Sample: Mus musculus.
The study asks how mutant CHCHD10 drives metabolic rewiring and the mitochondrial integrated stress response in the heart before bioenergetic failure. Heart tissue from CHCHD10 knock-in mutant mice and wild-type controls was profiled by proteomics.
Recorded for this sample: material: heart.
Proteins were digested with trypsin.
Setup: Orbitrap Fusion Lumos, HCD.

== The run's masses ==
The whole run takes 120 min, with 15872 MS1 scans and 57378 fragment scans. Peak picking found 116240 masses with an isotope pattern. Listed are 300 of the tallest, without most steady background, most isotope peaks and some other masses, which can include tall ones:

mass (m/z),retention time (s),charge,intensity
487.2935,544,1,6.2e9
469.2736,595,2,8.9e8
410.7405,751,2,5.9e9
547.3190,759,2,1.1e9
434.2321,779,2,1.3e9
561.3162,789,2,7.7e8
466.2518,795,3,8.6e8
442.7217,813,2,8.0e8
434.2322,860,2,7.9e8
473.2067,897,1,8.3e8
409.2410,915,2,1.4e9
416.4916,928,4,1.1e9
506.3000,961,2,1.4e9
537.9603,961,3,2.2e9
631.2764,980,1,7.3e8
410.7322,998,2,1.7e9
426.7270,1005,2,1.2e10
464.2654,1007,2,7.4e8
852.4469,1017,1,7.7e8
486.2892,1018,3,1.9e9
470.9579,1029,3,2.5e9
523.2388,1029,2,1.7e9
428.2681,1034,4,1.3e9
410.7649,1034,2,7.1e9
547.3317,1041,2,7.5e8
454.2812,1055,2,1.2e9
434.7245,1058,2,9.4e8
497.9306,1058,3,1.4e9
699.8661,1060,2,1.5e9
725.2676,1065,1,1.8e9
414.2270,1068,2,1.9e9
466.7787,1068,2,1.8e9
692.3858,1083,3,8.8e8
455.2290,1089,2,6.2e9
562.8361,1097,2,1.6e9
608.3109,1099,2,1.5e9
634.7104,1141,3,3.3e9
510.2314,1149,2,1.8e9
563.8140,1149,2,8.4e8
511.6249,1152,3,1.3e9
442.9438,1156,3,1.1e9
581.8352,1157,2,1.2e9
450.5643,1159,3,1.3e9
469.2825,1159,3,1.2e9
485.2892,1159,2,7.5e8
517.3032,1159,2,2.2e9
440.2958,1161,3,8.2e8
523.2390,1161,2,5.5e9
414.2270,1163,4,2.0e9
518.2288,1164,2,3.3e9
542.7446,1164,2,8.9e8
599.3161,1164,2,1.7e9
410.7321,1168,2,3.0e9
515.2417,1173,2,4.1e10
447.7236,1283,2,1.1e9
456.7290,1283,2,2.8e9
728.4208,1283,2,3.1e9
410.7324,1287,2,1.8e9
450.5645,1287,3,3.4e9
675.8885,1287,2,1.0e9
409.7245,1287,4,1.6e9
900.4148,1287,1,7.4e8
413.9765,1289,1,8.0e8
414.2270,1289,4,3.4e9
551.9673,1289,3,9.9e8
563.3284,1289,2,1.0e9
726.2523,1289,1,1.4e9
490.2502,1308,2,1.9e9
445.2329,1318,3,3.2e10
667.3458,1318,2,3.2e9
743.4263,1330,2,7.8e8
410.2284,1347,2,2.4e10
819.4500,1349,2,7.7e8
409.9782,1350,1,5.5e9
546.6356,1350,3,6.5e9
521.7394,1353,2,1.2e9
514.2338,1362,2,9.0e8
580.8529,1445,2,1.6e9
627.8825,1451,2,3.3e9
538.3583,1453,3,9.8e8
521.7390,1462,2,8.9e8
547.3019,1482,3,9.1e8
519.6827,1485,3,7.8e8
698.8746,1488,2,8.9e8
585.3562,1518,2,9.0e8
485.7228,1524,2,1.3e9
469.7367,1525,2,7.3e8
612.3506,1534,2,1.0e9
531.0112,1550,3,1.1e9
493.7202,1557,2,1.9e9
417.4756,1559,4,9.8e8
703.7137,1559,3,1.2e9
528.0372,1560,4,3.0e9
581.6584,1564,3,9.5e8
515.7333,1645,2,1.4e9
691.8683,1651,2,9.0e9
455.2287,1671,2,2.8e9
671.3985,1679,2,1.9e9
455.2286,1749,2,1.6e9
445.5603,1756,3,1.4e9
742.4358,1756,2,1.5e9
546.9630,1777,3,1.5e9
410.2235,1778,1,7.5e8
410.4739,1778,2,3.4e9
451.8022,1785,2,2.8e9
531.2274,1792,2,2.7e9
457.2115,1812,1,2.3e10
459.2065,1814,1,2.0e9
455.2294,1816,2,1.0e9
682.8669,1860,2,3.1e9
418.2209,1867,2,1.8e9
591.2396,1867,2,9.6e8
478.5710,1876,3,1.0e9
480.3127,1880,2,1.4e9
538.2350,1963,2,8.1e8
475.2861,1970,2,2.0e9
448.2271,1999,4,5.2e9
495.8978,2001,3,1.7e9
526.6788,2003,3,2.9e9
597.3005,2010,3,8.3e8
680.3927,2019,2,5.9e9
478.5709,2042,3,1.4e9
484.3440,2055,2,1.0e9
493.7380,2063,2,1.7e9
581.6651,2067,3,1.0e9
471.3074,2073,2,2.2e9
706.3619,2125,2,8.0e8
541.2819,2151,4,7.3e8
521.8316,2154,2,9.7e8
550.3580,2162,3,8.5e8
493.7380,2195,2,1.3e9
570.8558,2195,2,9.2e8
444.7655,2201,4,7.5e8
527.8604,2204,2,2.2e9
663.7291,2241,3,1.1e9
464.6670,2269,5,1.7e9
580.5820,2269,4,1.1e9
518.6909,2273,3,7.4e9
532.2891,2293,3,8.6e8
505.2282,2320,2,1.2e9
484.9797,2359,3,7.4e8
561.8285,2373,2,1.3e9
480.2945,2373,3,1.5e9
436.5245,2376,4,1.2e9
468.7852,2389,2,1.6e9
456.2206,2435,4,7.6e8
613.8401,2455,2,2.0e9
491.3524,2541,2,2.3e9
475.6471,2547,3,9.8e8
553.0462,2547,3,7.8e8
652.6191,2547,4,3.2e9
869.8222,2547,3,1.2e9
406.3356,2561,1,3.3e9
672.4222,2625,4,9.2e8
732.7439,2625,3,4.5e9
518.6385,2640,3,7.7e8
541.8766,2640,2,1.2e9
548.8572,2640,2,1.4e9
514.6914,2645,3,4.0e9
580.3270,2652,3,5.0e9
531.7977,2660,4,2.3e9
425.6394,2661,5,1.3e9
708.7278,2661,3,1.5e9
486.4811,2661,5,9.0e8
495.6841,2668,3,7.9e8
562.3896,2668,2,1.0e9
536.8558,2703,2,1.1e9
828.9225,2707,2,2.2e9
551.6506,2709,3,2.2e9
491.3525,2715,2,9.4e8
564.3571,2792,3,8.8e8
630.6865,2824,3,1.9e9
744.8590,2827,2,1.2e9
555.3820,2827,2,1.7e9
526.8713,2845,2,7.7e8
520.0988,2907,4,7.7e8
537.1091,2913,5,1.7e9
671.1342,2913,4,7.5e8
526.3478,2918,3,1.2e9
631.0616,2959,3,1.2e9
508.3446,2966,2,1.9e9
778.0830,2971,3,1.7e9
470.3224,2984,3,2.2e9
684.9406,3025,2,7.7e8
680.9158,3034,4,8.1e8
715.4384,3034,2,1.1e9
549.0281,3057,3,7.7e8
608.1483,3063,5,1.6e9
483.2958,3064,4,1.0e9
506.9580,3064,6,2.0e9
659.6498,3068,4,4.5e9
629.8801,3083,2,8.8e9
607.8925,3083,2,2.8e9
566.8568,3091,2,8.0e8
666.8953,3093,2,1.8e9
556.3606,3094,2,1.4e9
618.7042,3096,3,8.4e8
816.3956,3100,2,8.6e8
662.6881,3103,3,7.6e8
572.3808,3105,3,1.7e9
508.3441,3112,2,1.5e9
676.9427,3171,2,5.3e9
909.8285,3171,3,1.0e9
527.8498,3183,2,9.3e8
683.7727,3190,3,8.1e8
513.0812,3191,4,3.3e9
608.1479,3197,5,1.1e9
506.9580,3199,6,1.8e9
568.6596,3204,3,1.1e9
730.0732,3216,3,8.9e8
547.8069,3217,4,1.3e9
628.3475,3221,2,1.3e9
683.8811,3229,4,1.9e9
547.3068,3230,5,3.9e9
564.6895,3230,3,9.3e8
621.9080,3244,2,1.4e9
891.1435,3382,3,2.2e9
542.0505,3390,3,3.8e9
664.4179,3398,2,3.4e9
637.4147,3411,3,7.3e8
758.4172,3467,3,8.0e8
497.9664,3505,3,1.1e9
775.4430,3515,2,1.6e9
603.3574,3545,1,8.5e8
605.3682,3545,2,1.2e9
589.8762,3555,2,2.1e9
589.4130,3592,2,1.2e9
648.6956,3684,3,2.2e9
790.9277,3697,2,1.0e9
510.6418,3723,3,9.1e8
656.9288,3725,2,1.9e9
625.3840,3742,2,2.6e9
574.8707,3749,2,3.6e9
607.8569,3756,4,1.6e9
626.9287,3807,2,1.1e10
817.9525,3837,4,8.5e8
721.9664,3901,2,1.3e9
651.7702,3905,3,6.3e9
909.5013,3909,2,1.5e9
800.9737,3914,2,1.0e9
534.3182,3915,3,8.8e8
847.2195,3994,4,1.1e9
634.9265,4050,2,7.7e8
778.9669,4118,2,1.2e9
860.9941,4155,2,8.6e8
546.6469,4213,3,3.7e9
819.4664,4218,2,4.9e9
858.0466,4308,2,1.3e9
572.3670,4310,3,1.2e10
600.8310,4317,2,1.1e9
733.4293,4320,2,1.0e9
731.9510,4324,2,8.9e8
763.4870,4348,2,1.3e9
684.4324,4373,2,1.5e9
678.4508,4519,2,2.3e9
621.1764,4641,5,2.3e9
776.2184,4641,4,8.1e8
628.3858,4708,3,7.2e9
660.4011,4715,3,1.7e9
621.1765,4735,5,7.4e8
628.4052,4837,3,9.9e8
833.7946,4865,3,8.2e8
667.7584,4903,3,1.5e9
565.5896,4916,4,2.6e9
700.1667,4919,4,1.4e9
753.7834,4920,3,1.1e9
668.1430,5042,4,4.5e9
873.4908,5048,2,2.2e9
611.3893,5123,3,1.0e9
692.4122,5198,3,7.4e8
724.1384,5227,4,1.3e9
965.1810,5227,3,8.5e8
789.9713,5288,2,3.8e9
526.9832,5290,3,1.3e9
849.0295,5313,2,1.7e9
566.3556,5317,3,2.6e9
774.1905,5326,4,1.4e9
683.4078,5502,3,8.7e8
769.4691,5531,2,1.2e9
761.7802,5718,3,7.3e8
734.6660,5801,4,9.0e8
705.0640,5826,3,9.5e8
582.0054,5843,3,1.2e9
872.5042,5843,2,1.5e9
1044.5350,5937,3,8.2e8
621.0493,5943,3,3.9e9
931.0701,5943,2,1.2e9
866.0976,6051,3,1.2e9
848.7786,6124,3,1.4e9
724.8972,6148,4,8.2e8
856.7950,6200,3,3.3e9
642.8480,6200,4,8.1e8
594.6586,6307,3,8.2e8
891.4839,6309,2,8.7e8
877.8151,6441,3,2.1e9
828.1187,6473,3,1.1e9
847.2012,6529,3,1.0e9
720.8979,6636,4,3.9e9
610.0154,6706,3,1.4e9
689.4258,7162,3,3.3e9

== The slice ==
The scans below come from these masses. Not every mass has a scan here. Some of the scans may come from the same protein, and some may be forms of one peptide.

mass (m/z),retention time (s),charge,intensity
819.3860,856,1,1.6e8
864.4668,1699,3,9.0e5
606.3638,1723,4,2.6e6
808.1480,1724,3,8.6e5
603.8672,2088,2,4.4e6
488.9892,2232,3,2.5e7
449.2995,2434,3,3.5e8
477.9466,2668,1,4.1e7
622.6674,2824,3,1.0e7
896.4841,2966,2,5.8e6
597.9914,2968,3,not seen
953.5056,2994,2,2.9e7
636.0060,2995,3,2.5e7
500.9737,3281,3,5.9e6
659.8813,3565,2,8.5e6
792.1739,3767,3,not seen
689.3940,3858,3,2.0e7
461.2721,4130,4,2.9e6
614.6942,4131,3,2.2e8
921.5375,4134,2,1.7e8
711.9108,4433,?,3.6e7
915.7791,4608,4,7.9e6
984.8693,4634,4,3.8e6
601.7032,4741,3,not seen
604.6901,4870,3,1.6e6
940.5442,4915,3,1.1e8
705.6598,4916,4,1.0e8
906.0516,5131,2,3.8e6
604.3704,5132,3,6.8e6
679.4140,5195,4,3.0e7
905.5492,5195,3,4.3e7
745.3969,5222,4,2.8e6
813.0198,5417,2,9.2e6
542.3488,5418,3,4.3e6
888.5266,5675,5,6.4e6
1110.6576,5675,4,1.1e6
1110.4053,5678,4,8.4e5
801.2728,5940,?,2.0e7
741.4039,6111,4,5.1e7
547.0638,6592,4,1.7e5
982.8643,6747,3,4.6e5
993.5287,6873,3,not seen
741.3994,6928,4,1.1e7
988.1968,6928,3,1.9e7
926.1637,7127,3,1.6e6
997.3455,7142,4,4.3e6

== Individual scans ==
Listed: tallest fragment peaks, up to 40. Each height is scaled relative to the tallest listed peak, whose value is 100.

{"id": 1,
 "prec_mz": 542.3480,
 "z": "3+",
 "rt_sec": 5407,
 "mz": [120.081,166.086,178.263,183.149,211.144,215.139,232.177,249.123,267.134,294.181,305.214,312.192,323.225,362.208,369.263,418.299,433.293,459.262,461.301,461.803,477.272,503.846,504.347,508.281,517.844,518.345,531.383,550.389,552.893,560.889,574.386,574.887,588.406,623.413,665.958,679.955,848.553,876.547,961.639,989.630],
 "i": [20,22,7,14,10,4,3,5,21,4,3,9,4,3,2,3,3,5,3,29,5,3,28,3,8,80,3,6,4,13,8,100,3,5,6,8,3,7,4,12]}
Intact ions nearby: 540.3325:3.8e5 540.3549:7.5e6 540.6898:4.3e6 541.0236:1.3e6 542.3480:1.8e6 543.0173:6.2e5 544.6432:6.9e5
Annotation:
166.09 y1
267.13 y2
477.27 y4
369.26 b1++
433.29 b2++
461.80 b3++
518.35 b4++
574.89 b5++
623.41 b6++
679.96 b7++
249.12 y2-H2O
362.21 y3-H2O
459.26 y4-H2O
848.55 b2-NH3
183.15 LP-CO internal
211.14 LP internal
215.14 LT internal
294.18 PLT-H2O internal
312.19 PLT internal
120.08 imm F
305.21 cleaved tag
What it could be:
1. (+304.21)-K(+304.21)QGLLPLTF: 0.99

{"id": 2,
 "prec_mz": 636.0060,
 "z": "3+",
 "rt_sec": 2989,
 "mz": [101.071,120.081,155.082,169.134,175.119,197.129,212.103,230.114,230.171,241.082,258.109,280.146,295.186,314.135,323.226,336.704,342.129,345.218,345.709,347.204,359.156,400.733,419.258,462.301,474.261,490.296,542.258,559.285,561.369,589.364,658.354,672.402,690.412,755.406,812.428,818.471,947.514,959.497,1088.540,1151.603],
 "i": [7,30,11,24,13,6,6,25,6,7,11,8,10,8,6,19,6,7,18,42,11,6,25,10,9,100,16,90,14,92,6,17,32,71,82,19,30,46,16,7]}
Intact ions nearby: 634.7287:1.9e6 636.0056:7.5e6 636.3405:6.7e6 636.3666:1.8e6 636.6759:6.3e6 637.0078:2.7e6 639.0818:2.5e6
Annotation:
175.12 y1
347.20 y3
559.29 y5
280.15 y5++
658.35 y6
755.41 y7
812.43 y8
959.50 y9
1088.54 y10
419.26 b1
490.30 b2
589.36 b3
690.41 b4
818.47 b5
947.51 b6
1151.60 b8
542.26 y5-NH3
672.40 b4-H2O
462.30 a2
561.37 a3
155.08 GP internal
169.13 PV-CO internal
197.13 PV internal
212.10 TQ-H2O internal
230.11 TQ internal
258.11 QE internal
314.14 PDT internal
359.16 TQE internal
101.07 imm Q
120.08 imm F
What it could be:
1. (+304.21)-NAVTQEFGPVPDTAR: 0.99

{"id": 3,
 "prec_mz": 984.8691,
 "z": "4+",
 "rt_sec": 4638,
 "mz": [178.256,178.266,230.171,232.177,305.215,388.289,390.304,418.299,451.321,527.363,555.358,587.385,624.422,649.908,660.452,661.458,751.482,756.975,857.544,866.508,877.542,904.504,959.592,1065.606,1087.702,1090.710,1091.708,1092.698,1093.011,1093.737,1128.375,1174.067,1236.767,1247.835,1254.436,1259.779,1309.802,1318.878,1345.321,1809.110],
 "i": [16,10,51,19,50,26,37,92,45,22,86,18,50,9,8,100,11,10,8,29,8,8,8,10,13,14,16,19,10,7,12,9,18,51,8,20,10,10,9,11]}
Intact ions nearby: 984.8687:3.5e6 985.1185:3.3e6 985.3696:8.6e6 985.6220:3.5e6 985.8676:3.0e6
Annotation:
451.32 y1
661.46 y3
1247.84 y6
624.42 y6++
1318.88 y7
418.30 b1
555.36 b2
751.48 b4
866.51 b5
649.91 b6++
756.98 b8++
877.54 b10++
1309.80 b15++
1345.32 b16++
390.30 a1
527.36 a2
587.39 PGK(+304.21) internal
857.54 PVDK(+304.21)L internal
305.22 cleaved tag
What it could be:
1. (+304.21)-IHPVDK(+304.21)LTIQGLK(+304.21)DFAPGK(+304.21)PLK(+304.21): 0.99

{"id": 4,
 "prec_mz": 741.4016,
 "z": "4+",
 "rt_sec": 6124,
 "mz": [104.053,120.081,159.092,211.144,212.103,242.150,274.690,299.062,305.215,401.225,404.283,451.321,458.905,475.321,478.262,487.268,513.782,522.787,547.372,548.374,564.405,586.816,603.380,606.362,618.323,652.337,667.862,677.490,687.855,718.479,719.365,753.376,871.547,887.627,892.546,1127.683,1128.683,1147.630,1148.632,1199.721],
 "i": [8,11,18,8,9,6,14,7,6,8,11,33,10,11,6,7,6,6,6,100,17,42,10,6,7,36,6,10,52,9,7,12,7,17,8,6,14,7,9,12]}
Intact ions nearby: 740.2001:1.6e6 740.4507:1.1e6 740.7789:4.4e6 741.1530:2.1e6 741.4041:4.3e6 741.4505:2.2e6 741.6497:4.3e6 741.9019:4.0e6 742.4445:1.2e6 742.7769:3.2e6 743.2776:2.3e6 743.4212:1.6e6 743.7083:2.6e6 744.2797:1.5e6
Annotation:
451.32 y1
548.37 y2
274.69 y2++
718.48 y4
892.55 y6
404.28 b1
475.32 b2
606.36 b3
104.05 imm M
120.08 imm F
305.22 cleaved tag
What it could be:
1. (+304.21)-VAMQDATAQM(+15.99)AMLQFISSGLPK(+304.21): 0.45
2. (+304.21)-VAMQDATAQMAM(+15.99)LQFISSGLPK(+304.21): 0.40
3. another sequence or form: 0.15
The site of the modification is ambiguous.

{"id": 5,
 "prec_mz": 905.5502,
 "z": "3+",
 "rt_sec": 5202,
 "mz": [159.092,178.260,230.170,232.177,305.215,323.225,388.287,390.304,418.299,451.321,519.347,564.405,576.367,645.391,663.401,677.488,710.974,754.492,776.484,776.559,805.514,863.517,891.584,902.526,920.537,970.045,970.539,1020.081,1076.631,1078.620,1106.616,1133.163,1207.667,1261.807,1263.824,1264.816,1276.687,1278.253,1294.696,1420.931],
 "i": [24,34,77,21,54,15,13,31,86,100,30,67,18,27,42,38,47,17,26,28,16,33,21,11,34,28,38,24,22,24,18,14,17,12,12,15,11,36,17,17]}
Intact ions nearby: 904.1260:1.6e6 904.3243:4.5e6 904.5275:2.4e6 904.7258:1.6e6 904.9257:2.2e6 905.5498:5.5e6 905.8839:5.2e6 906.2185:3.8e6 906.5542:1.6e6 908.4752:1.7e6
Annotation:
451.32 y1
564.41 y2
677.49 y3
776.56 y4
891.58 y5
1420.93 y7
710.97 y7++
754.49 y8++
418.30 b1
519.35 b2
576.37 b3
663.40 b4
776.48 b5
863.52 b6
920.54 b7
1106.62 b8
1207.67 b9
1294.70 b10
970.05 b13++
645.39 b4-H2O
902.53 b7-H2O
1276.69 b10-H2O
390.30 a1
1078.62 a8
159.09 imm W
305.22 cleaved tag
970.54 b13++ isotope
What it could be:
1. (+304.21)-LTGSLSGWTSPK(+304.21)DVILK(+304.21): 0.99

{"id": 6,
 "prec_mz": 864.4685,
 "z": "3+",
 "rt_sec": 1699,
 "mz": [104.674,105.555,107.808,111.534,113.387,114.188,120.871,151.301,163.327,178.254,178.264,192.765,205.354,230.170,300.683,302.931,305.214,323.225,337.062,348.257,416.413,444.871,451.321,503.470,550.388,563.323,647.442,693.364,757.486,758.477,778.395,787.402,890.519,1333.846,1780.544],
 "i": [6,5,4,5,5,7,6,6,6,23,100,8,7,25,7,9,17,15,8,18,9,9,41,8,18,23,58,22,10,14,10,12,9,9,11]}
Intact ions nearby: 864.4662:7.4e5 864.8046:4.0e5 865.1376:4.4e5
Annotation:
451.32 y1
550.39 y2
647.44 y3
890.52 y5
563.32 b5++
693.36 b7++
787.40 b9++
757.49 y4-H2O
758.48 y4-NH3
778.40 b9-H2O++
305.21 cleaved tag
What it could be:
1. (+304.21)-EK(+304.21)GSDMESTQDQPVK(+304.21): 0.99

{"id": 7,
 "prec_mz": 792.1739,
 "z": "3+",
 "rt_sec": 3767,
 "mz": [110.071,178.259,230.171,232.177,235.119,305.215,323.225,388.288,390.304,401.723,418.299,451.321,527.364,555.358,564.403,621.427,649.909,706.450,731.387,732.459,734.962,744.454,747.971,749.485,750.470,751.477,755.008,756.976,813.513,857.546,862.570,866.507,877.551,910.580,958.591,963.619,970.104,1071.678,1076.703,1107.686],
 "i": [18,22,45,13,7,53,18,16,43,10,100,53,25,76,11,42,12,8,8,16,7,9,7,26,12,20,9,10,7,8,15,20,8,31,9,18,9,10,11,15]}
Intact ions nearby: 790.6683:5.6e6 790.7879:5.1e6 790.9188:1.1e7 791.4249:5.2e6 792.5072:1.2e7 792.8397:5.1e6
Against scan 3, this peptide measures about 1561.95 Da lighter. Shared peaks include scan 3's b1, b2, b4, b5, b6++, b8++, b10++ and y1.
Annotation:
451.32 y1
564.40 y2
621.43 y3
749.49 y4
862.57 y5
963.62 y6
1076.70 y7
755.01 y8++
910.58 y11++
418.30 b1
555.36 b2
751.48 b4
866.51 b5
649.91 b6++
706.45 b7++
756.98 b8++
813.51 b9++
877.55 b10++
732.46 y4-NH3
970.10 y12-H2O++
747.97 b8-H2O++
390.30 a1
527.36 a2
235.12 HP internal
744.45 PVDK(+304.21) internal
857.55 PVDK(+304.21)L internal
958.59 PVDK(+304.21)LT internal
110.07 imm H
305.22 cleaved tag
What it could be:
1. (+304.21)-IHPVDK(+304.21)LTIQGLK(+304.21): 0.99

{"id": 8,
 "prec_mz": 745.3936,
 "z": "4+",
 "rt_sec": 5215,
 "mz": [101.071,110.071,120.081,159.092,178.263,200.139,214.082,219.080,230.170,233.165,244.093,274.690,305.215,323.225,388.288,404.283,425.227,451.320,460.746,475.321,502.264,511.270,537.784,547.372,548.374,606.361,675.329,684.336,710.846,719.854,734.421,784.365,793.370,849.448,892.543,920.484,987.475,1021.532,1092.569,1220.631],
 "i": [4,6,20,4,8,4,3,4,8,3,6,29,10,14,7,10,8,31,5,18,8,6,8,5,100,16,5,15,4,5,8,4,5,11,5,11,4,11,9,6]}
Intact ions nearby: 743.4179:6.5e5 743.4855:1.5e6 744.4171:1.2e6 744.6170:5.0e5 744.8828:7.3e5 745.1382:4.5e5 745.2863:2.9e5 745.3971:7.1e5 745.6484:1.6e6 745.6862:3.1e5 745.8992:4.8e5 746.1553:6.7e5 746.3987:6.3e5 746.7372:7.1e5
Annotation:
451.32 y1
548.37 y2
274.69 y2++
892.54 y6
404.28 b1
475.32 b2
606.36 b3
734.42 b4
849.45 b5
920.48 b6
1021.53 b7
1092.57 b8
1220.63 b9
219.08 M(+15.99)A internal
244.09 QD internal
101.07 imm Q
120.08 imm F
305.22 cleaved tag
What it could be:
1. (+304.21)-VAMQDATAQM(+15.99)AM(+15.99)LQFISSGLPK(+304.21): 0.90

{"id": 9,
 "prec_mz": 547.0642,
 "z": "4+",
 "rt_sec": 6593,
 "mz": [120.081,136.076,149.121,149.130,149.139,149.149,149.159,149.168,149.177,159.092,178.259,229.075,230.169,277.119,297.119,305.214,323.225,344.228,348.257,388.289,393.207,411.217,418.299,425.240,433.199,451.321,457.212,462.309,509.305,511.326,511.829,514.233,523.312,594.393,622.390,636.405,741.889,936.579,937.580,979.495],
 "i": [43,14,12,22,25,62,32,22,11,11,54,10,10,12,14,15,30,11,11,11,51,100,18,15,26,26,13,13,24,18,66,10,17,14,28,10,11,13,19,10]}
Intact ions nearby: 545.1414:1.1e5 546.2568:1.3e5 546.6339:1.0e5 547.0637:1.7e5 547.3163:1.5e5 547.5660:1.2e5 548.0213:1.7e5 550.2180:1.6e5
Annotation:
451.32 y1
344.23 y3++
523.31 y6++
509.31 b2
622.39 b3
594.39 a3
120.08 imm F
159.09 imm W
305.21 cleaved tag
What it could be:
1. (+304.21)-FGLFEELWTAHVK(+304.21): 0.90

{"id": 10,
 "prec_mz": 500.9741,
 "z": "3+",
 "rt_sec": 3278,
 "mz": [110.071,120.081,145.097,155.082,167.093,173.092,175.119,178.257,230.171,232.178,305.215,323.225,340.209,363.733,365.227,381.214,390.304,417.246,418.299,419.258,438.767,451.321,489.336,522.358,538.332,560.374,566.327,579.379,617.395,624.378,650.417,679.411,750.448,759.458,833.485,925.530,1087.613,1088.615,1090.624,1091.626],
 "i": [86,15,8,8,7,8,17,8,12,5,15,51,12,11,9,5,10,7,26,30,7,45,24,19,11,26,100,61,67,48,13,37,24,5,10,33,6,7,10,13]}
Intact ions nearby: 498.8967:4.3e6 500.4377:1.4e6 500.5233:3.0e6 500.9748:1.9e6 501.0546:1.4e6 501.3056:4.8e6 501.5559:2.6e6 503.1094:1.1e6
Annotation:
451.32 y1
522.36 y2
579.38 y3
650.42 y4
419.26 b1
566.33 b2
679.41 b3
750.45 b4
833.49 b5-H2O
538.33 a2
120.08 imm F
305.22 cleaved tag
What it could be:
1. (+304.21)-NFLATAGAK(+304.21): 0.99

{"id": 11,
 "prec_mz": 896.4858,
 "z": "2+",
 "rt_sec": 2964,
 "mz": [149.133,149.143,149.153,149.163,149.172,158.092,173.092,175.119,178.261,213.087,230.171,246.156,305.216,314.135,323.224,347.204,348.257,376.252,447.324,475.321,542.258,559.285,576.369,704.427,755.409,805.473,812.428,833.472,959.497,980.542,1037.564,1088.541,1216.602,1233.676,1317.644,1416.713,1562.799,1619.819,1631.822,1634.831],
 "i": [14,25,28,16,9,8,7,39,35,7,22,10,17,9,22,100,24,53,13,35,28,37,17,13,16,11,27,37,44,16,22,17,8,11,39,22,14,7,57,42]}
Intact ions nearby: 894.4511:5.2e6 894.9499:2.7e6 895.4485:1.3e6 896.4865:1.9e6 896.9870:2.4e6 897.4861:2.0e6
Relative to scan 2, this peptide measures about 114.04 Da lighter. Recurring here: scan 2's y1, y3, y5, y7, y8, y9 and y10. Moved by the same mass: scan 2's b2 to 376.25 (b1 here), b3 to 475.32 (b2 here), b4 to 576.37 (b3 here), b5 to 704.43 (b4 here), b6 to 833.47 (b5 here).
Annotation:
175.12 y1
246.16 y2
347.20 y3
559.29 y5
755.41 y7
812.43 y8
959.50 y9
1088.54 y10
1216.60 y11
1317.64 y12
1416.71 y13
376.25 b1
475.32 b2
576.37 b3
704.43 b4
833.47 b5
980.54 b6
1037.56 b7
1233.68 b9
158.09 y1-NH3
542.26 y5-NH3
348.26 a1
447.32 a2
805.47 a5
173.09 TA internal
213.09 PD internal
314.14 PDT internal
305.22 cleaved tag
What it could be:
1. (+304.21)-AVTQEFGPVPDTAR: 0.99

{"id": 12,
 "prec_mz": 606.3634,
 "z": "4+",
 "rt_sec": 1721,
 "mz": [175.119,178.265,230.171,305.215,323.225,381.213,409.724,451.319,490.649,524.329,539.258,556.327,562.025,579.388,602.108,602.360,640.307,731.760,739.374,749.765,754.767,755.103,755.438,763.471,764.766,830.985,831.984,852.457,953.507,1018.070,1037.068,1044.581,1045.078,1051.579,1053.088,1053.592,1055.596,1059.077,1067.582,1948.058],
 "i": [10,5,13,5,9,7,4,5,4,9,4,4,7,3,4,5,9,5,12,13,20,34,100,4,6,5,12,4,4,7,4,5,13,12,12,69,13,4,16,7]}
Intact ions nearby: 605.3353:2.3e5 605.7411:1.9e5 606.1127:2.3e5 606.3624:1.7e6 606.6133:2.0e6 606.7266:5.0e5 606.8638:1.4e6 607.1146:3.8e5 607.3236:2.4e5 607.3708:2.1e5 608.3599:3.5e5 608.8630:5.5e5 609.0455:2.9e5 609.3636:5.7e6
Annotation:
175.12 y1
539.26 y4
640.31 y5
739.37 y6
852.46 y7
953.51 y8
490.65 b5+++
524.33 b6+++
562.03 b7+++
602.11 prec-NH3++++
305.22 cleaved tag
602.36 prec-NH3++++ isotope
What it could be:
1. (+304.21)-K(+304.21)GEK(+304.21)NTIVTSYNR: 0.90

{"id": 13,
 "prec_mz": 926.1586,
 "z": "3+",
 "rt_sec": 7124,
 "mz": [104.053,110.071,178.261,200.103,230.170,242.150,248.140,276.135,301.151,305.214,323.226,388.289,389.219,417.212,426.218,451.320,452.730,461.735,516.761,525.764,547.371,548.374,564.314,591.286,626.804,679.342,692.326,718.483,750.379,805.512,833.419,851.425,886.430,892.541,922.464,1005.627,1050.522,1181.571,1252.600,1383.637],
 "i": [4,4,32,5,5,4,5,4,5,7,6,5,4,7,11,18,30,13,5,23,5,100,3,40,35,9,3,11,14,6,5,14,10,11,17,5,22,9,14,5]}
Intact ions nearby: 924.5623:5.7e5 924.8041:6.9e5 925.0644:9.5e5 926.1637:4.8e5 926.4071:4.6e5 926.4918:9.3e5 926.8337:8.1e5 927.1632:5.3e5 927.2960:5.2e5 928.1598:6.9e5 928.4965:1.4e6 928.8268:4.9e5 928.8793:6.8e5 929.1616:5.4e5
Compared with scan 8, the neutral mass is about 202.09 Da lighter. Recurring here: that scan's y1, y2 and y6.
Annotation:
451.32 y1
548.37 y2
718.48 y4
805.51 y5
892.54 y6
1005.63 y7
564.31 b2
679.34 b3
750.38 b4
851.43 b5
922.46 b6
1050.52 b7
1181.57 b8
1252.60 b9
1383.64 b10
833.42 b5-H2O
200.10 AQ internal
242.15 LQ internal
248.14 QF-CO internal
276.14 QF internal
301.15 TAQ internal
389.22 LQF internal
104.05 imm M
305.21 cleaved tag
What it could be:
1. (+304.21)-MQDATAQMAMLQFISSGLPK(+304.21): 0.99

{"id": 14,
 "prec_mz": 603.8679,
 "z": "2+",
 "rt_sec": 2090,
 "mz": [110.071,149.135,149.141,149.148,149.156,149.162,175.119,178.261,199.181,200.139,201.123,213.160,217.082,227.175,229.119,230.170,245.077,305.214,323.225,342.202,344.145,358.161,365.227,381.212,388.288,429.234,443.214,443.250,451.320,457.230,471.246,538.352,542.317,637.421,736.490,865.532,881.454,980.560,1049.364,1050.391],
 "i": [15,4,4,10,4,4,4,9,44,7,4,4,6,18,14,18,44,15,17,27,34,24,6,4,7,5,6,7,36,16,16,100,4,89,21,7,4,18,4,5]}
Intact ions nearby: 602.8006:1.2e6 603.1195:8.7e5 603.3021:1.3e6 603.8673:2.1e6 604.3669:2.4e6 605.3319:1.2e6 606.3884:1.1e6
Annotation:
451.32 y1
538.35 y2
637.42 y3
736.49 y4
865.53 y5
980.56 y6
227.18 b2
342.20 b3
471.25 b4
199.18 a2
443.25 a4
201.12 ID-CO internal
217.08 DE-CO internal
229.12 ID internal
245.08 DE internal
344.15 DEV internal
358.16 IDE internal
443.21 DEVV internal
457.23 IDEV internal
305.21 cleaved tag
What it could be:
1. IIDEVVSK(+304.21): 0.99

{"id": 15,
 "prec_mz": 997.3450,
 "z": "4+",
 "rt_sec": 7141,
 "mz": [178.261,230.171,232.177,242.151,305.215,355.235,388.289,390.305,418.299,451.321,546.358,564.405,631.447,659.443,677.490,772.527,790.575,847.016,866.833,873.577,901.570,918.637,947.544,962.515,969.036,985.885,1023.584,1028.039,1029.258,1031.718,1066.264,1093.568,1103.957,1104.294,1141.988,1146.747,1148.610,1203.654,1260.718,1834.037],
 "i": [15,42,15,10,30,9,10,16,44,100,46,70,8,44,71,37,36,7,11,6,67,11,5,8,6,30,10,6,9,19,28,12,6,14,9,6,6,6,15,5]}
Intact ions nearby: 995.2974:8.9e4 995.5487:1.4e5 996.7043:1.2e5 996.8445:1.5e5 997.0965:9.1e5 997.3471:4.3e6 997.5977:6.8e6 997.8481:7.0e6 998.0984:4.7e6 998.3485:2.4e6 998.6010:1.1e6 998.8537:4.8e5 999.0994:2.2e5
Annotation:
451.32 y1
564.41 y2
677.49 y3
790.58 y4
918.64 y5
1031.72 y6
1146.75 y7
1029.26 y18+++
418.30 b1
546.36 b2
659.44 b3
772.53 b4
901.57 b5
1260.72 b8
847.02 b9++
866.83 b14+++
947.54 b16+++
985.89 b17+++
1023.58 b18+++
1066.26 b19+++
1103.96 b20+++
390.31 a1
631.45 a3
873.58 a5
242.15 QL internal
355.24 QLL internal
1093.57 PFDK(+304.21)WD internal
305.22 cleaved tag
1104.29 b20+++ isotope
What it could be:
1. (+304.21)-LQLLEPFDK(+304.21)WDGK(+304.21)DLEDLQILIK(+304.21): 0.99

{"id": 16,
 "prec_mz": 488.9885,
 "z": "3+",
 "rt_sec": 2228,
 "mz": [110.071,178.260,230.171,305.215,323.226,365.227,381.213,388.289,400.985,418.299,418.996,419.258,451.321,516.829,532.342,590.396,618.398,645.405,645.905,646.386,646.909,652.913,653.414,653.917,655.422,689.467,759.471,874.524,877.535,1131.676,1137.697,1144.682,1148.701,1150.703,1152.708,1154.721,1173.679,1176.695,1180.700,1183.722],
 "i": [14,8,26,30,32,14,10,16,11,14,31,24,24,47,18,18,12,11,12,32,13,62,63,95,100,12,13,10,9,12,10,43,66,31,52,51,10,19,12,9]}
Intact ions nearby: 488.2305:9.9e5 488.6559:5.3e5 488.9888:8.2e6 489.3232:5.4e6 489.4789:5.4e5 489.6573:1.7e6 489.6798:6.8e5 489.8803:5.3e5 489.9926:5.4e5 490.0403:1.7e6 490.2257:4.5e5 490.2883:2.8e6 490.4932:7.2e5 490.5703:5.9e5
Annotation:
451.32 y1
419.26 b1
532.34 b2
646.39 b3
759.47 b4
590.40 y2-NH3
689.47 y3-NH3
305.22 cleaved tag
What it could be:
1. (+304.21)-NINIVRK(+304.21): 0.90

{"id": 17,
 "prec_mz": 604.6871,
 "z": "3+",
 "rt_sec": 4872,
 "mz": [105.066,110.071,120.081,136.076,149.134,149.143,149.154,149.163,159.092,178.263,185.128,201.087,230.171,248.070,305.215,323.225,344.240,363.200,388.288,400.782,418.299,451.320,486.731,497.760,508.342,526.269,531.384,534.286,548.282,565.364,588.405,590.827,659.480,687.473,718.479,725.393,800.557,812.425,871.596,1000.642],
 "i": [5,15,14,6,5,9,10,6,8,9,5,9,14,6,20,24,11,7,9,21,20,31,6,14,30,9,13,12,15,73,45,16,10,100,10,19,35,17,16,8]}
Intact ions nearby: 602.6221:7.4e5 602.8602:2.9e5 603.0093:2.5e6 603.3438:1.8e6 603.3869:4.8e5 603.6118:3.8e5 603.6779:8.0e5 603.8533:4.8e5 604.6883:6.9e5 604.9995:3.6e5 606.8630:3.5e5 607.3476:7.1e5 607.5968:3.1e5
Annotation:
451.32 y1
508.34 y2
565.36 y3
725.39 y4
363.20 y4++
812.43 y5
418.30 b1
531.38 b2
588.41 b3
687.47 b4
800.56 b5
871.60 b6
1000.64 b7
659.48 a4
185.13 LA internal
201.09 AE internal
248.07 SC(+57.02) internal
305.22 cleaved tag
What it could be:
1. (+304.21)-LLGVLAESC(+57.02)GGK(+304.21): 0.90

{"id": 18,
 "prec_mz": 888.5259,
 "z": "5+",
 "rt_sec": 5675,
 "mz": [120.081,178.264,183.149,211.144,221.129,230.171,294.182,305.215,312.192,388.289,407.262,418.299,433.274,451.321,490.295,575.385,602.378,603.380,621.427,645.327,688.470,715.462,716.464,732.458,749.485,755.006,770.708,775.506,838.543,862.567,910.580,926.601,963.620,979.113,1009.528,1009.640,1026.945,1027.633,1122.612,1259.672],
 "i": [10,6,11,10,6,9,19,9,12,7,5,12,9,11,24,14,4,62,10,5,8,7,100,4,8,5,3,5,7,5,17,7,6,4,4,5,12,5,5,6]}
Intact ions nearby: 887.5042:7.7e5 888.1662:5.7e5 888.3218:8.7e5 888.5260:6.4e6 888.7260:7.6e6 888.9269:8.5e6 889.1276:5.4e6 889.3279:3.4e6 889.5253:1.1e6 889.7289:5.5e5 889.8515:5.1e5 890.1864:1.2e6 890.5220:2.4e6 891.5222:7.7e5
Relative to scan 7, the neutral mass is about 2064.09 Da heavier. Recurring here: that scan's y1, y3, y4, y5, y6, y8++ and y11++.
Annotation:
451.32 y1
621.43 y3
749.49 y4
862.57 y5
963.62 y6
755.01 y8++
910.58 y11++
979.11 y12++
1026.95 y19+++
433.27 b1
490.30 b2
603.38 b3
716.46 b4
926.60 b6
732.46 y4-NH3
1009.64 b7-H2O
575.39 a3
688.47 a4
183.15 LP-CO internal
211.14 LP internal
294.18 PLT-H2O internal
312.19 PLT internal
645.33 PLTFAD internal
1009.53 PSDYNK(+304.21) internal
120.08 imm F
305.22 cleaved tag
What it could be:
1. (+304.21)-QGLLPLTFADPSDYNK(+304.21)IHPVDK(+304.21)LTIQGLK(+304.21): 0.99

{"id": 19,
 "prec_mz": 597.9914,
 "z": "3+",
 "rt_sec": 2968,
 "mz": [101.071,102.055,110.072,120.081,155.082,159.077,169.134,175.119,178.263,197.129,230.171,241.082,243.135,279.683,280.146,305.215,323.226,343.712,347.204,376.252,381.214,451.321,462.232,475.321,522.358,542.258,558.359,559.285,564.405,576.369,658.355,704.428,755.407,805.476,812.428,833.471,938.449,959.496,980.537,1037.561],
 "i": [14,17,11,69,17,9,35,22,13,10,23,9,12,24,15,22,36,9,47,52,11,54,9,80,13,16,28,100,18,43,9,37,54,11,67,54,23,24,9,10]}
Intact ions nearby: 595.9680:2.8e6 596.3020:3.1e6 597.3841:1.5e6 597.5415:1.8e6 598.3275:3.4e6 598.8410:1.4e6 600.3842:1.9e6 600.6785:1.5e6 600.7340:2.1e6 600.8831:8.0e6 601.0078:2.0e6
The same neutral mass as scan 11, in a different charge state and at about the same time. Recurring here: that scan's b6, b7, y1, y3, y5, y7, y8 and y9.
Annotation:
175.12 y1
347.20 y3
462.23 y4
559.29 y5
280.15 y5++
658.36 y6
755.41 y7
812.43 y8
959.50 y9
376.25 b1
475.32 b2
576.37 b3
704.43 b4
833.47 b5
980.54 b6
1037.56 b7
542.26 y5-NH3
558.36 b3-H2O
805.48 a5
155.08 GP internal
169.13 PV-CO internal
197.13 PV internal
101.07 imm Q
102.06 imm E
120.08 imm F
305.22 cleaved tag
What it could be:
1. (+304.21)-AVTQEFGPVPDTAR: 0.99

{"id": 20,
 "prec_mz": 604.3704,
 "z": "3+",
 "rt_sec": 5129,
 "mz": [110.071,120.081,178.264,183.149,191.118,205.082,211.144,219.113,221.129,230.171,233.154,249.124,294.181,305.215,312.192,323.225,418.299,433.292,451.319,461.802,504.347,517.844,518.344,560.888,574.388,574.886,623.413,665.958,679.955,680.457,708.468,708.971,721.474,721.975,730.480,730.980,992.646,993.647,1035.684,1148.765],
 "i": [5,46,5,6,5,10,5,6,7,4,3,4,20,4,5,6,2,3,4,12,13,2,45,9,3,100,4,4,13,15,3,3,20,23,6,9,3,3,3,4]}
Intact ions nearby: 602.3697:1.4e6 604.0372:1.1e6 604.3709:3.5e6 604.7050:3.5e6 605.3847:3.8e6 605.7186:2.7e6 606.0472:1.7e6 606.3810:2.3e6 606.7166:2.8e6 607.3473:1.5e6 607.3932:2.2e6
Relative to scan 1, this peptide measures about 186.07 Da heavier. Recurring here: scan 1's b2++, b3++, b4++, b5++, b6++ and b7++.
Annotation:
205.08 y2
433.29 b2++
461.80 b3++
1035.68 b4
518.34 b4++
1148.77 b5
574.89 b5++
623.41 b6++
679.96 b7++
730.48 b8++
721.47 b8-H2O++
183.15 LP-CO internal
191.12 FA-CO internal
211.14 LP internal
219.11 FA internal
221.13 TF-CO internal
249.12 TF internal
294.18 PLT-H2O internal
312.19 PLT internal
120.08 imm F
305.22 cleaved tag
680.46 b7++ isotope
721.98 b8-H2O++ isotope
730.98 b8++ isotope
What it could be:
1. (+304.21)-K(+304.21)QGLLPLTFAD: 0.99

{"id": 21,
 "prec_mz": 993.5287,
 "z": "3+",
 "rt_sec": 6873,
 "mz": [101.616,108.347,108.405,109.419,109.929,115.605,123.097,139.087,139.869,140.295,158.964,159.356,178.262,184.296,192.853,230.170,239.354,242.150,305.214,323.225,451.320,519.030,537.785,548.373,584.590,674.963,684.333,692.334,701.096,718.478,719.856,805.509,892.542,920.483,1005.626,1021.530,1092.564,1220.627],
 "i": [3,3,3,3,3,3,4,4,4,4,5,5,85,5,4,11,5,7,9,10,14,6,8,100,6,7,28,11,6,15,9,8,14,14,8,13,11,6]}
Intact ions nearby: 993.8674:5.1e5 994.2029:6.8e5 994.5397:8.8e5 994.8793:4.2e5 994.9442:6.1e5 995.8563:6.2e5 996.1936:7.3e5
The same neutral mass as scan 8, at another charge, but 28 min later. The peaks in common include scan 8's b6, b7, b8, b9, y1, y2 and y6.
Annotation:
451.32 y1
548.37 y2
718.48 y4
805.51 y5
892.54 y6
1005.63 y7
920.48 b6
1021.53 b7
1092.56 b8
1220.63 b9
242.15 LQ internal
305.21 cleaved tag
What it could be:
1. (+304.21)-VAMQDATAQM(+15.99)AM(+15.99)LQFISSGLPK(+304.21): 0.90

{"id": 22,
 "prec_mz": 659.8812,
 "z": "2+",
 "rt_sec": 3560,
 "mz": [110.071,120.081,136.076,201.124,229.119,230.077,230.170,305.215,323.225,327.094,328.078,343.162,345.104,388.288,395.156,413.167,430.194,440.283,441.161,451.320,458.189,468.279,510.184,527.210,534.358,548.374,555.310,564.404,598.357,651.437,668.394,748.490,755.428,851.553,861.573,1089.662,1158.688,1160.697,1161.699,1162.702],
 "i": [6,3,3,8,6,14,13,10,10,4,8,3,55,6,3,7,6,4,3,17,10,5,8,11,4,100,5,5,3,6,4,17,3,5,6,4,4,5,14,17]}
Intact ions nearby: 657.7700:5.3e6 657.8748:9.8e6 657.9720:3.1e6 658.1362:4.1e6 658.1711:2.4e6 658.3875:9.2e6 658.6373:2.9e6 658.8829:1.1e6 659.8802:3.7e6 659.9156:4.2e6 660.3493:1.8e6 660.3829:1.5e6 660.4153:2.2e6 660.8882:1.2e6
Annotation:
451.32 y1
548.37 y2
748.49 y4
861.57 y5
230.08 b2
345.10 b3
458.19 b4
327.09 b3-H2O
328.08 b3-NH3
441.16 b4-NH3
430.19 a4
201.12 IS internal
229.12 DL internal
343.16 NDL internal
305.22 cleaved tag
What it could be:
1. DNDLISLPK(+304.21): 0.99

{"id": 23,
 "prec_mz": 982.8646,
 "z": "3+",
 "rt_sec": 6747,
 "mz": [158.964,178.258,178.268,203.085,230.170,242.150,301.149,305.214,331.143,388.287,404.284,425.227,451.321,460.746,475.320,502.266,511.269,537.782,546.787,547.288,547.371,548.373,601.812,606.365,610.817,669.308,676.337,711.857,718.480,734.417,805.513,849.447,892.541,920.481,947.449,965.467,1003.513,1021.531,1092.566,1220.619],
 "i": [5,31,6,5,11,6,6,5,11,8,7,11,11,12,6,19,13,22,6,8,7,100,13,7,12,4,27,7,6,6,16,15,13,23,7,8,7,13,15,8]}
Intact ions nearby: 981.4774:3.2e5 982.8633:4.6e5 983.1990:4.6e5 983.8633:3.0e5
Compared with scan 8, this peptide measures about 31.97 Da lighter. Shared peaks include that scan's b5, b6, b7, b8, b9, y1, y2 and y6.
Annotation:
451.32 y1
548.37 y2
718.48 y4
805.51 y5
892.54 y6
404.28 b1
475.32 b2
606.37 b3
734.42 b4
849.45 b5
920.48 b6
1021.53 b7
1092.57 b8
1220.62 b9
1003.51 b7-H2O
203.09 AM internal
242.15 LQ internal
301.15 TAQ internal
331.14 AMQ internal
305.21 cleaved tag
What it could be:
1. (+304.21)-VAMQDATAQMAMLQFISSGLPK(+304.21): 0.99

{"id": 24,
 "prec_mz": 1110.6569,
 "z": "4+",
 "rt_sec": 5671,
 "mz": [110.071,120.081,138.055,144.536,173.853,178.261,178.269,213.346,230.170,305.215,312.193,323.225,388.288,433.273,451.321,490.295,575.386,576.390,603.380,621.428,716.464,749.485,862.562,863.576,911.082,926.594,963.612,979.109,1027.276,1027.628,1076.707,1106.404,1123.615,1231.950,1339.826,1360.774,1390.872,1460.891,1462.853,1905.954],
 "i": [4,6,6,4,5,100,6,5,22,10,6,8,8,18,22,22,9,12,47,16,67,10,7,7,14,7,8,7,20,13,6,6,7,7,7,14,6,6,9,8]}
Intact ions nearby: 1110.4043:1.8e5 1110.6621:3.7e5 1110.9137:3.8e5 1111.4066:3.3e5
Annotation:
451.32 y1
621.43 y3
749.49 y4
862.56 y5
963.61 y6
1076.71 y7
979.11 y12++
433.27 b1
490.30 b2
603.38 b3
716.46 b4
926.59 b6
1027.63 b7
1360.77 b10
575.39 a3
312.19 PLT internal
110.07 imm H
120.08 imm F
305.22 cleaved tag
576.39 a3 isotope
What it could be:
1. (+304.21)-QGLLPLTFADPSDYNK(+304.21)IHPVDK(+304.21)LTIQGLK(+304.21) picked at isotope +1: 0.95

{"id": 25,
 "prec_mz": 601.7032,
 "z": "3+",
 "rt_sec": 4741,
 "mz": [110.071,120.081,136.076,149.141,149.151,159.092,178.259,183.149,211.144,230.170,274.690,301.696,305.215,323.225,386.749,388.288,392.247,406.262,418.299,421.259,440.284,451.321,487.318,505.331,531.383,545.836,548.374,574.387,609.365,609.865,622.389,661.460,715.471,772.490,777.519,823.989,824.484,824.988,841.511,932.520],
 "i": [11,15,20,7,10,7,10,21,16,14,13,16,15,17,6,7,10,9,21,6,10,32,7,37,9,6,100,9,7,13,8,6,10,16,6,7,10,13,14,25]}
Annotation:
451.32 y1
548.37 y2
274.69 y2++
661.46 y3
392.25 b1
505.33 b2
715.47 b4
772.49 b5
932.52 b6
487.32 b2-H2O
574.39 a3
183.15 IP-CO internal
211.14 IP internal
305.22 cleaved tag
What it could be:
1. (+304.21)-SIPLGC(+57.02)PLLPK(+304.21): 0.90

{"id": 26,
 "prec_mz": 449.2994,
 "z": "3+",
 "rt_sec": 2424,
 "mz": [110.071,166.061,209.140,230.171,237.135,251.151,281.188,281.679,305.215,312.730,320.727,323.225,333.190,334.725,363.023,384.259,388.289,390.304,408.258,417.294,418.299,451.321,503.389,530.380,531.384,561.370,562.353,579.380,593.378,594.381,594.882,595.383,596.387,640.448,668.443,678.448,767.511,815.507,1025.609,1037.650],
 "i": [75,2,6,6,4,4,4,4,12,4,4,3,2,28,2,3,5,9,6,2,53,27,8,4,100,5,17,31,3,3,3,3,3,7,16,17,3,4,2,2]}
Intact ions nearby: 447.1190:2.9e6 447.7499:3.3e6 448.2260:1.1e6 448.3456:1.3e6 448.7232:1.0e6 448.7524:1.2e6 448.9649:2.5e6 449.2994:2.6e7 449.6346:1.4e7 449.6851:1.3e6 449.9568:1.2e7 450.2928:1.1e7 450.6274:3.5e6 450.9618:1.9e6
Annotation:
451.32 y1
678.45 y4
815.51 y5
408.26 y5++
418.30 b1
531.38 b2
668.44 b3
334.73 b3++
390.30 a1
503.39 a2
640.45 a3
251.15 IH internal
110.07 imm H
305.22 cleaved tag
What it could be:
1. (+304.21)-IIHAGVK(+304.21): 0.60
2. another sequence or form: 0.40

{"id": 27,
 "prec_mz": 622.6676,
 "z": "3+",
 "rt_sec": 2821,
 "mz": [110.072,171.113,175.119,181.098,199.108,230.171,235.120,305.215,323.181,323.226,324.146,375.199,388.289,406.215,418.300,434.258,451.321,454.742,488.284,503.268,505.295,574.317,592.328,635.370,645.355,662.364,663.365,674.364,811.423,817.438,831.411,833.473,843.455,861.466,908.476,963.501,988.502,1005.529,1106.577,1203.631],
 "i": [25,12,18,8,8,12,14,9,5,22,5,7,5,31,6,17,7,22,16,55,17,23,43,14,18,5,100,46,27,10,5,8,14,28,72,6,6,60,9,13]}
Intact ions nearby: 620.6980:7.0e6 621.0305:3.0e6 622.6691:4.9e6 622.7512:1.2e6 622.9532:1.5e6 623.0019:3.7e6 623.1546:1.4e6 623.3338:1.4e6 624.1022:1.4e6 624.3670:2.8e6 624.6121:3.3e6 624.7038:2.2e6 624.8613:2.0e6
Annotation:
175.12 y1
375.20 y3
488.28 y4
674.36 y5
811.42 y6
406.22 y6++
908.48 y7
454.74 y7++
1005.53 y8
503.27 y8++
1106.58 y9
1203.63 y10
434.26 b1
505.30 b2
592.33 b3
663.37 b4
861.47 b6
988.50 y8-NH3
574.32 b3-H2O
645.36 b4-H2O
843.46 b6-H2O
635.37 a4
833.47 a6
171.11 PT-CO internal
181.10 PT-H2O internal
199.11 PT internal
235.12 PH internal
324.15 HW internal
110.07 imm H
305.22 cleaved tag
What it could be:
1. (+304.21)-EASAPTPPHWLAER: 0.99

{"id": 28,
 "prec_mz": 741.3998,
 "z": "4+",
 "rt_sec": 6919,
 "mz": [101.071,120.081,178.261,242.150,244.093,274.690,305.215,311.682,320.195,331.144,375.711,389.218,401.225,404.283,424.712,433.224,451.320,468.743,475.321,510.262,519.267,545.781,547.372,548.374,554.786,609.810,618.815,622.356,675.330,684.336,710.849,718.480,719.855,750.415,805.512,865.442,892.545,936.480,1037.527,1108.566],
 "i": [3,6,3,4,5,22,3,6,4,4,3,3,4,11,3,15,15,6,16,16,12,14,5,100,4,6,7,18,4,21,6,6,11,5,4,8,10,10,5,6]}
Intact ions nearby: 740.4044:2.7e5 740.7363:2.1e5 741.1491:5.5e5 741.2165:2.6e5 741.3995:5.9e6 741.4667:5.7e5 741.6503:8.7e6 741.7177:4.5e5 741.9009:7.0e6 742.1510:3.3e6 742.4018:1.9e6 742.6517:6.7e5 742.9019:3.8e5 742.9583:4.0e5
Against scan 8, this peptide measures about 15.98 Da lighter. Shared peaks include that scan's b1, b2, y1, y2, y2++ and y6.
Annotation:
451.32 y1
548.37 y2
274.69 y2++
718.48 y4
805.51 y5
892.55 y6
404.28 b1
475.32 b2
622.36 b3
750.42 b4
865.44 b5
936.48 b6
1037.53 b7
1108.57 b8
242.15 LQ internal
244.09 QD internal
331.14 AQM internal
389.22 LQF internal
101.07 imm Q
120.08 imm F
305.22 cleaved tag
What it could be:
1. (+304.21)-VAM(+15.99)QDATAQMAMLQFISSGLPK(+304.21): 0.99

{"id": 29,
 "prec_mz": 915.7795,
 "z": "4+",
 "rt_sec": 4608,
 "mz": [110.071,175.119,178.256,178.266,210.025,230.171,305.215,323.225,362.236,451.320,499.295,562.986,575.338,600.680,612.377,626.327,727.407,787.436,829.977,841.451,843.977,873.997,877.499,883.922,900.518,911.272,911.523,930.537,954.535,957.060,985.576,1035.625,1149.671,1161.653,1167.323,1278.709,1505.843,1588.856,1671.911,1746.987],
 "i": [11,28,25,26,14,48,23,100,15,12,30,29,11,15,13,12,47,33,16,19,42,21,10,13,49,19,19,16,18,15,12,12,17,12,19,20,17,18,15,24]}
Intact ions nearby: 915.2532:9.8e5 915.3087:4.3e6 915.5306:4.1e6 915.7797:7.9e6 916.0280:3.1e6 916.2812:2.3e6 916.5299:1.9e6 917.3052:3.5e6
Annotation:
175.12 y1
1035.63 y7
1149.67 y8
575.34 y8++
1278.71 y9
1505.84 y11
1746.99 y14
874.00 y14++
930.54 y15++
110.07 imm H
305.22 cleaved tag
What it could be:
1. (+304.21)-FRGHLDNISNNLLIGAINIENGK(+304.21)ANSVR picked at isotope +2: 0.75
2. (+304.21)-FRGHLDNISN(+0.98)NLLIGAINIENGK(+304.21)ANSVR picked at isotope +1: 0.05
3. another sequence or form: 0.20
The 1 Da shift has two readings: isotope or deamidation.

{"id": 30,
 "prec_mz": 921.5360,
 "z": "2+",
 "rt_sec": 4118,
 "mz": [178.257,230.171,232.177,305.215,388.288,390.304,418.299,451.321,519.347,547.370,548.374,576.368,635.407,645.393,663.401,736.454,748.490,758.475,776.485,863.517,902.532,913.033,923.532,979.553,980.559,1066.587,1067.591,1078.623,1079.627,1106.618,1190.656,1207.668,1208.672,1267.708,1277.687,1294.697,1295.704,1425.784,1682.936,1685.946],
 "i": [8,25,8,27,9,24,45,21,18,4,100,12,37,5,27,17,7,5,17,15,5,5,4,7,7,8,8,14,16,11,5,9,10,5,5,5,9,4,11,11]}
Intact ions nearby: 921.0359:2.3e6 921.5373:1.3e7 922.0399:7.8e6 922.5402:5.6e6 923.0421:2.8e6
Compared with scan 5, the neutral mass is about 872.57 Da lighter. Recurring here: that scan's b3, b4, b5, b6, b8, b9, b10 and y1.
Annotation:
451.32 y1
548.37 y2
635.41 y3
736.45 y4
979.55 y6
1066.59 y7
418.30 b1
519.35 b2
576.37 b3
663.40 b4
776.49 b5
863.52 b6
1106.62 b8
1207.67 b9
1294.70 b10
645.39 b4-H2O
758.48 b5-H2O
902.53 b7-H2O
390.30 a1
748.49 a5
1078.62 a8
305.22 cleaved tag
980.56 y6 isotope
1067.59 y7 isotope
1079.63 a8 isotope
1208.67 b9 isotope
What it could be:
1. (+304.21)-LTGSLSGWTSPK(+304.21): 0.99

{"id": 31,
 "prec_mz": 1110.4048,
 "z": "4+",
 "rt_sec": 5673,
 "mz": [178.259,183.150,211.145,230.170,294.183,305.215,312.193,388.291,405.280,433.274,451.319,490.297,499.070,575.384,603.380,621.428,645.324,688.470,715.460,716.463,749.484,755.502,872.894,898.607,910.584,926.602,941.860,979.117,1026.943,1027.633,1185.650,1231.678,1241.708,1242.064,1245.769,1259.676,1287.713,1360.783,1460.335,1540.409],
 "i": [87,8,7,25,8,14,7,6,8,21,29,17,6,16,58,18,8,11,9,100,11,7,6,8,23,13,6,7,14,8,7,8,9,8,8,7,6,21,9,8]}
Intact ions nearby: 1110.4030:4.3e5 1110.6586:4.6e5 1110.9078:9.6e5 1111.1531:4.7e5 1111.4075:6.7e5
Same neutral mass as scan 18, in a different charge state and at about the same time. Shared peaks include scan 18's b4, b6, y1, y3, y4, y11++, y12++ and y19+++.
Annotation:
451.32 y1
621.43 y3
749.48 y4
910.58 y11++
979.12 y12++
872.89 y15+++
1026.94 y19+++
433.27 b1
490.30 b2
603.38 b3
716.46 b4
926.60 b6
1245.77 b9
1360.78 b10
1241.71 b17++
405.28 a1
575.38 a3
688.47 a4
898.61 a6
183.15 LP-CO internal
211.15 LP internal
294.18 PLT-H2O internal
312.19 PLT internal
645.32 PLTFAD internal
305.22 cleaved tag
What it could be:
1. (+304.21)-QGLLPLTFADPSDYNK(+304.21)IHPVDK(+304.21)LTIQGLK(+304.21): 0.99

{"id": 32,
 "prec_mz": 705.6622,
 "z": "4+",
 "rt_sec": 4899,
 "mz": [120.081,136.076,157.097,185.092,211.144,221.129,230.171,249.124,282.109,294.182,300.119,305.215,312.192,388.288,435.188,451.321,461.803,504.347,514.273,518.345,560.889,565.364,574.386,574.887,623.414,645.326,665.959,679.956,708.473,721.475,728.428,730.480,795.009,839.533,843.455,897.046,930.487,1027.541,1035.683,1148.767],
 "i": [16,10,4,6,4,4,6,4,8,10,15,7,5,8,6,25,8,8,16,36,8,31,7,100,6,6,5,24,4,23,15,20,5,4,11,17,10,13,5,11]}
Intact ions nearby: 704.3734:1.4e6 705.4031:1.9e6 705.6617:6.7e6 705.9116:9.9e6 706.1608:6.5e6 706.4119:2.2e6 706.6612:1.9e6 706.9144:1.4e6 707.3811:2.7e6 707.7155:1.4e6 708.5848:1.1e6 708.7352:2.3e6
Relative to scan 20, this peptide measures about 1008.53 Da heavier. The peaks in common include scan 20's b3++, b4, b4++, b5, b5++, b6++, b7++ and b8++.
Annotation:
451.32 y1
565.36 y2
728.43 y3
843.46 y4
930.49 y5
1027.54 y6
514.27 y6++
461.80 b3++
1035.68 b4
518.35 b4++
1148.77 b5
574.89 b5++
623.41 b6++
679.96 b7++
730.48 b8++
839.53 b10++
897.05 b11++
721.48 b8-H2O++
795.01 b9-H2O++
157.10 PS-CO internal
185.09 PS internal
211.14 LP internal
221.13 TF-CO internal
249.12 TF internal
282.11 DPS-H2O internal
294.18 PLT-H2O internal
300.12 DPS internal
312.19 PLT internal
435.19 TFAD internal
645.33 PLTFAD internal
120.08 imm F
136.08 imm Y
305.22 cleaved tag
What it could be:
1. (+304.21)-K(+304.21)QGLLPLTFADPSDYNK(+304.21): 0.99

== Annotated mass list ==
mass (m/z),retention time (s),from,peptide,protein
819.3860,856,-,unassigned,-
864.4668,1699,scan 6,(+304.21)-EK(+304.21)GSDMESTQDQPVK(+304.21),Nmt1
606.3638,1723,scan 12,(+304.21)-K(+304.21)GEK(+304.21)NTIVTSYNR,Aco2
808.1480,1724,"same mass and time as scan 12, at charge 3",(+304.21)-K(+304.21)GEK(+304.21)NTIVTSYNR,Aco2
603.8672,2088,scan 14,IIDEVVSK(+304.21),Bag2
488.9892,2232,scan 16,(+304.21)-NINIVRK(+304.21),Aco2
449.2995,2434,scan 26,(+304.21)-IIHAGVK(+304.21) (uncertain),-
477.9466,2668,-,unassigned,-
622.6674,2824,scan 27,(+304.21)-EASAPTPPHWLAER,Tars2
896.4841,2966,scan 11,(+304.21)-AVTQEFGPVPDTAR,Aco2
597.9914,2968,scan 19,(+304.21)-AVTQEFGPVPDTAR,Aco2
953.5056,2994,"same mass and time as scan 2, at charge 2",(+304.21)-NAVTQEFGPVPDTAR,Aco2
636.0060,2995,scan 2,(+304.21)-NAVTQEFGPVPDTAR,Aco2
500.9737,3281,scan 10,(+304.21)-NFLATAGAK(+304.21),Aco2
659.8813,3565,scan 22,DNDLISLPK(+304.21),Rsu1
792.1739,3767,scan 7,(+304.21)-IHPVDK(+304.21)LTIQGLK(+304.21),Aco2
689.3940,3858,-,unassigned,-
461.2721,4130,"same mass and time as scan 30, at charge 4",(+304.21)-LTGSLSGWTSPK(+304.21),Aco2
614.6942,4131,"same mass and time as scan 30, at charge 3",(+304.21)-LTGSLSGWTSPK(+304.21),Aco2
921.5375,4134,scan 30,(+304.21)-LTGSLSGWTSPK(+304.21),Aco2
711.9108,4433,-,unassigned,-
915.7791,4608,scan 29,(+304.21)-FRGHLDNISNNLLIGAINIENGK(+304.21)ANSVR picked at isotope +2 (uncertain),"Aco2, if the peptide is right"
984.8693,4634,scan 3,(+304.21)-IHPVDK(+304.21)LTIQGLK(+304.21)DFAPGK(+304.21)PLK(+304.21),Aco2
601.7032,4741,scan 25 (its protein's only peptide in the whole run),(+304.21)-SIPLGC(+57.02)PLLPK(+304.21),Akap1 (rests on one peptide)
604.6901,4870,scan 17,(+304.21)-LLGVLAESC(+57.02)GGK(+304.21),Tars2
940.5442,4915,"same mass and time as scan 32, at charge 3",(+304.21)-K(+304.21)QGLLPLTFADPSDYNK(+304.21),Aco2
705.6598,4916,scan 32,(+304.21)-K(+304.21)QGLLPLTFADPSDYNK(+304.21),Aco2
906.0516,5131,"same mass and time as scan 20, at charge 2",(+304.21)-K(+304.21)QGLLPLTFAD,Aco2
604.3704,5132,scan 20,(+304.21)-K(+304.21)QGLLPLTFAD,Aco2
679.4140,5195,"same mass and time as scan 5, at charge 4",(+304.21)-LTGSLSGWTSPK(+304.21)DVILK(+304.21),Aco2
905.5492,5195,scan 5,(+304.21)-LTGSLSGWTSPK(+304.21)DVILK(+304.21),Aco2
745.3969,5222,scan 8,(+304.21)-VAMQDATAQM(+15.99)AM(+15.99)LQFISSGLPK(+304.21),Aco2
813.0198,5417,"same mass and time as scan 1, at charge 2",(+304.21)-K(+304.21)QGLLPLTF,Aco2
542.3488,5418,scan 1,(+304.21)-K(+304.21)QGLLPLTF,Aco2
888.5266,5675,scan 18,(+304.21)-QGLLPLTFADPSDYNK(+304.21)IHPVDK(+304.21)LTIQGLK(+304.21),Aco2
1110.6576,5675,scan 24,(+304.21)-QGLLPLTFADPSDYNK(+304.21)IHPVDK(+304.21)LTIQGLK(+304.21) picked at isotope +1,Aco2
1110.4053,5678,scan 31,(+304.21)-QGLLPLTFADPSDYNK(+304.21)IHPVDK(+304.21)LTIQGLK(+304.21),Aco2
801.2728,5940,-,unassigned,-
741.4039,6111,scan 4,(+304.21)-VAMQDATAQM(+15.99)AMLQFISSGLPK(+304.21) (site uncertain),Aco2
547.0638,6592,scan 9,(+304.21)-FGLFEELWTAHVK(+304.21),Tars2
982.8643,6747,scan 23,(+304.21)-VAMQDATAQMAMLQFISSGLPK(+304.21),Aco2
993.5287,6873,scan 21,(+304.21)-VAMQDATAQM(+15.99)AM(+15.99)LQFISSGLPK(+304.21),Aco2
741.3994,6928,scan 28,(+304.21)-VAM(+15.99)QDATAQMAMLQFISSGLPK(+304.21),Aco2
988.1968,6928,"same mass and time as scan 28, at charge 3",(+304.21)-VAM(+15.99)QDATAQMAMLQFISSGLPK(+304.21),Aco2
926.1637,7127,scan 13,(+304.21)-MQDATAQMAMLQFISSGLPK(+304.21),Aco2
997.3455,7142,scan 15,(+304.21)-LQLLEPFDK(+304.21)WDGK(+304.21)DLEDLQILIK(+304.21),Aco2

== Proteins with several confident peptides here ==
- Scans 1, 2, 3, 4, 5, 7, 8, 10, 11, 12, 13, 15, 16, 18, 19, 20, 21, 23, 24, 28, 30, 31 and 32: 16 peptides of Aconitate hydratase, mitochondrial (Aco2, Q99KI0). These scans cover residues 51-57, 96-117, 152-160, 234-250, 462-474, 565-587, 634-648 and 701-739 of its 780 residues. Scan 29 may belong here too.
- Scans 9, 17 and 27: 3 peptides of Threonine--tRNA ligase, mitochondrial (Tars2, Q3UQ84). These scans cover residues 27-53 and 600-611 of its 723 residues.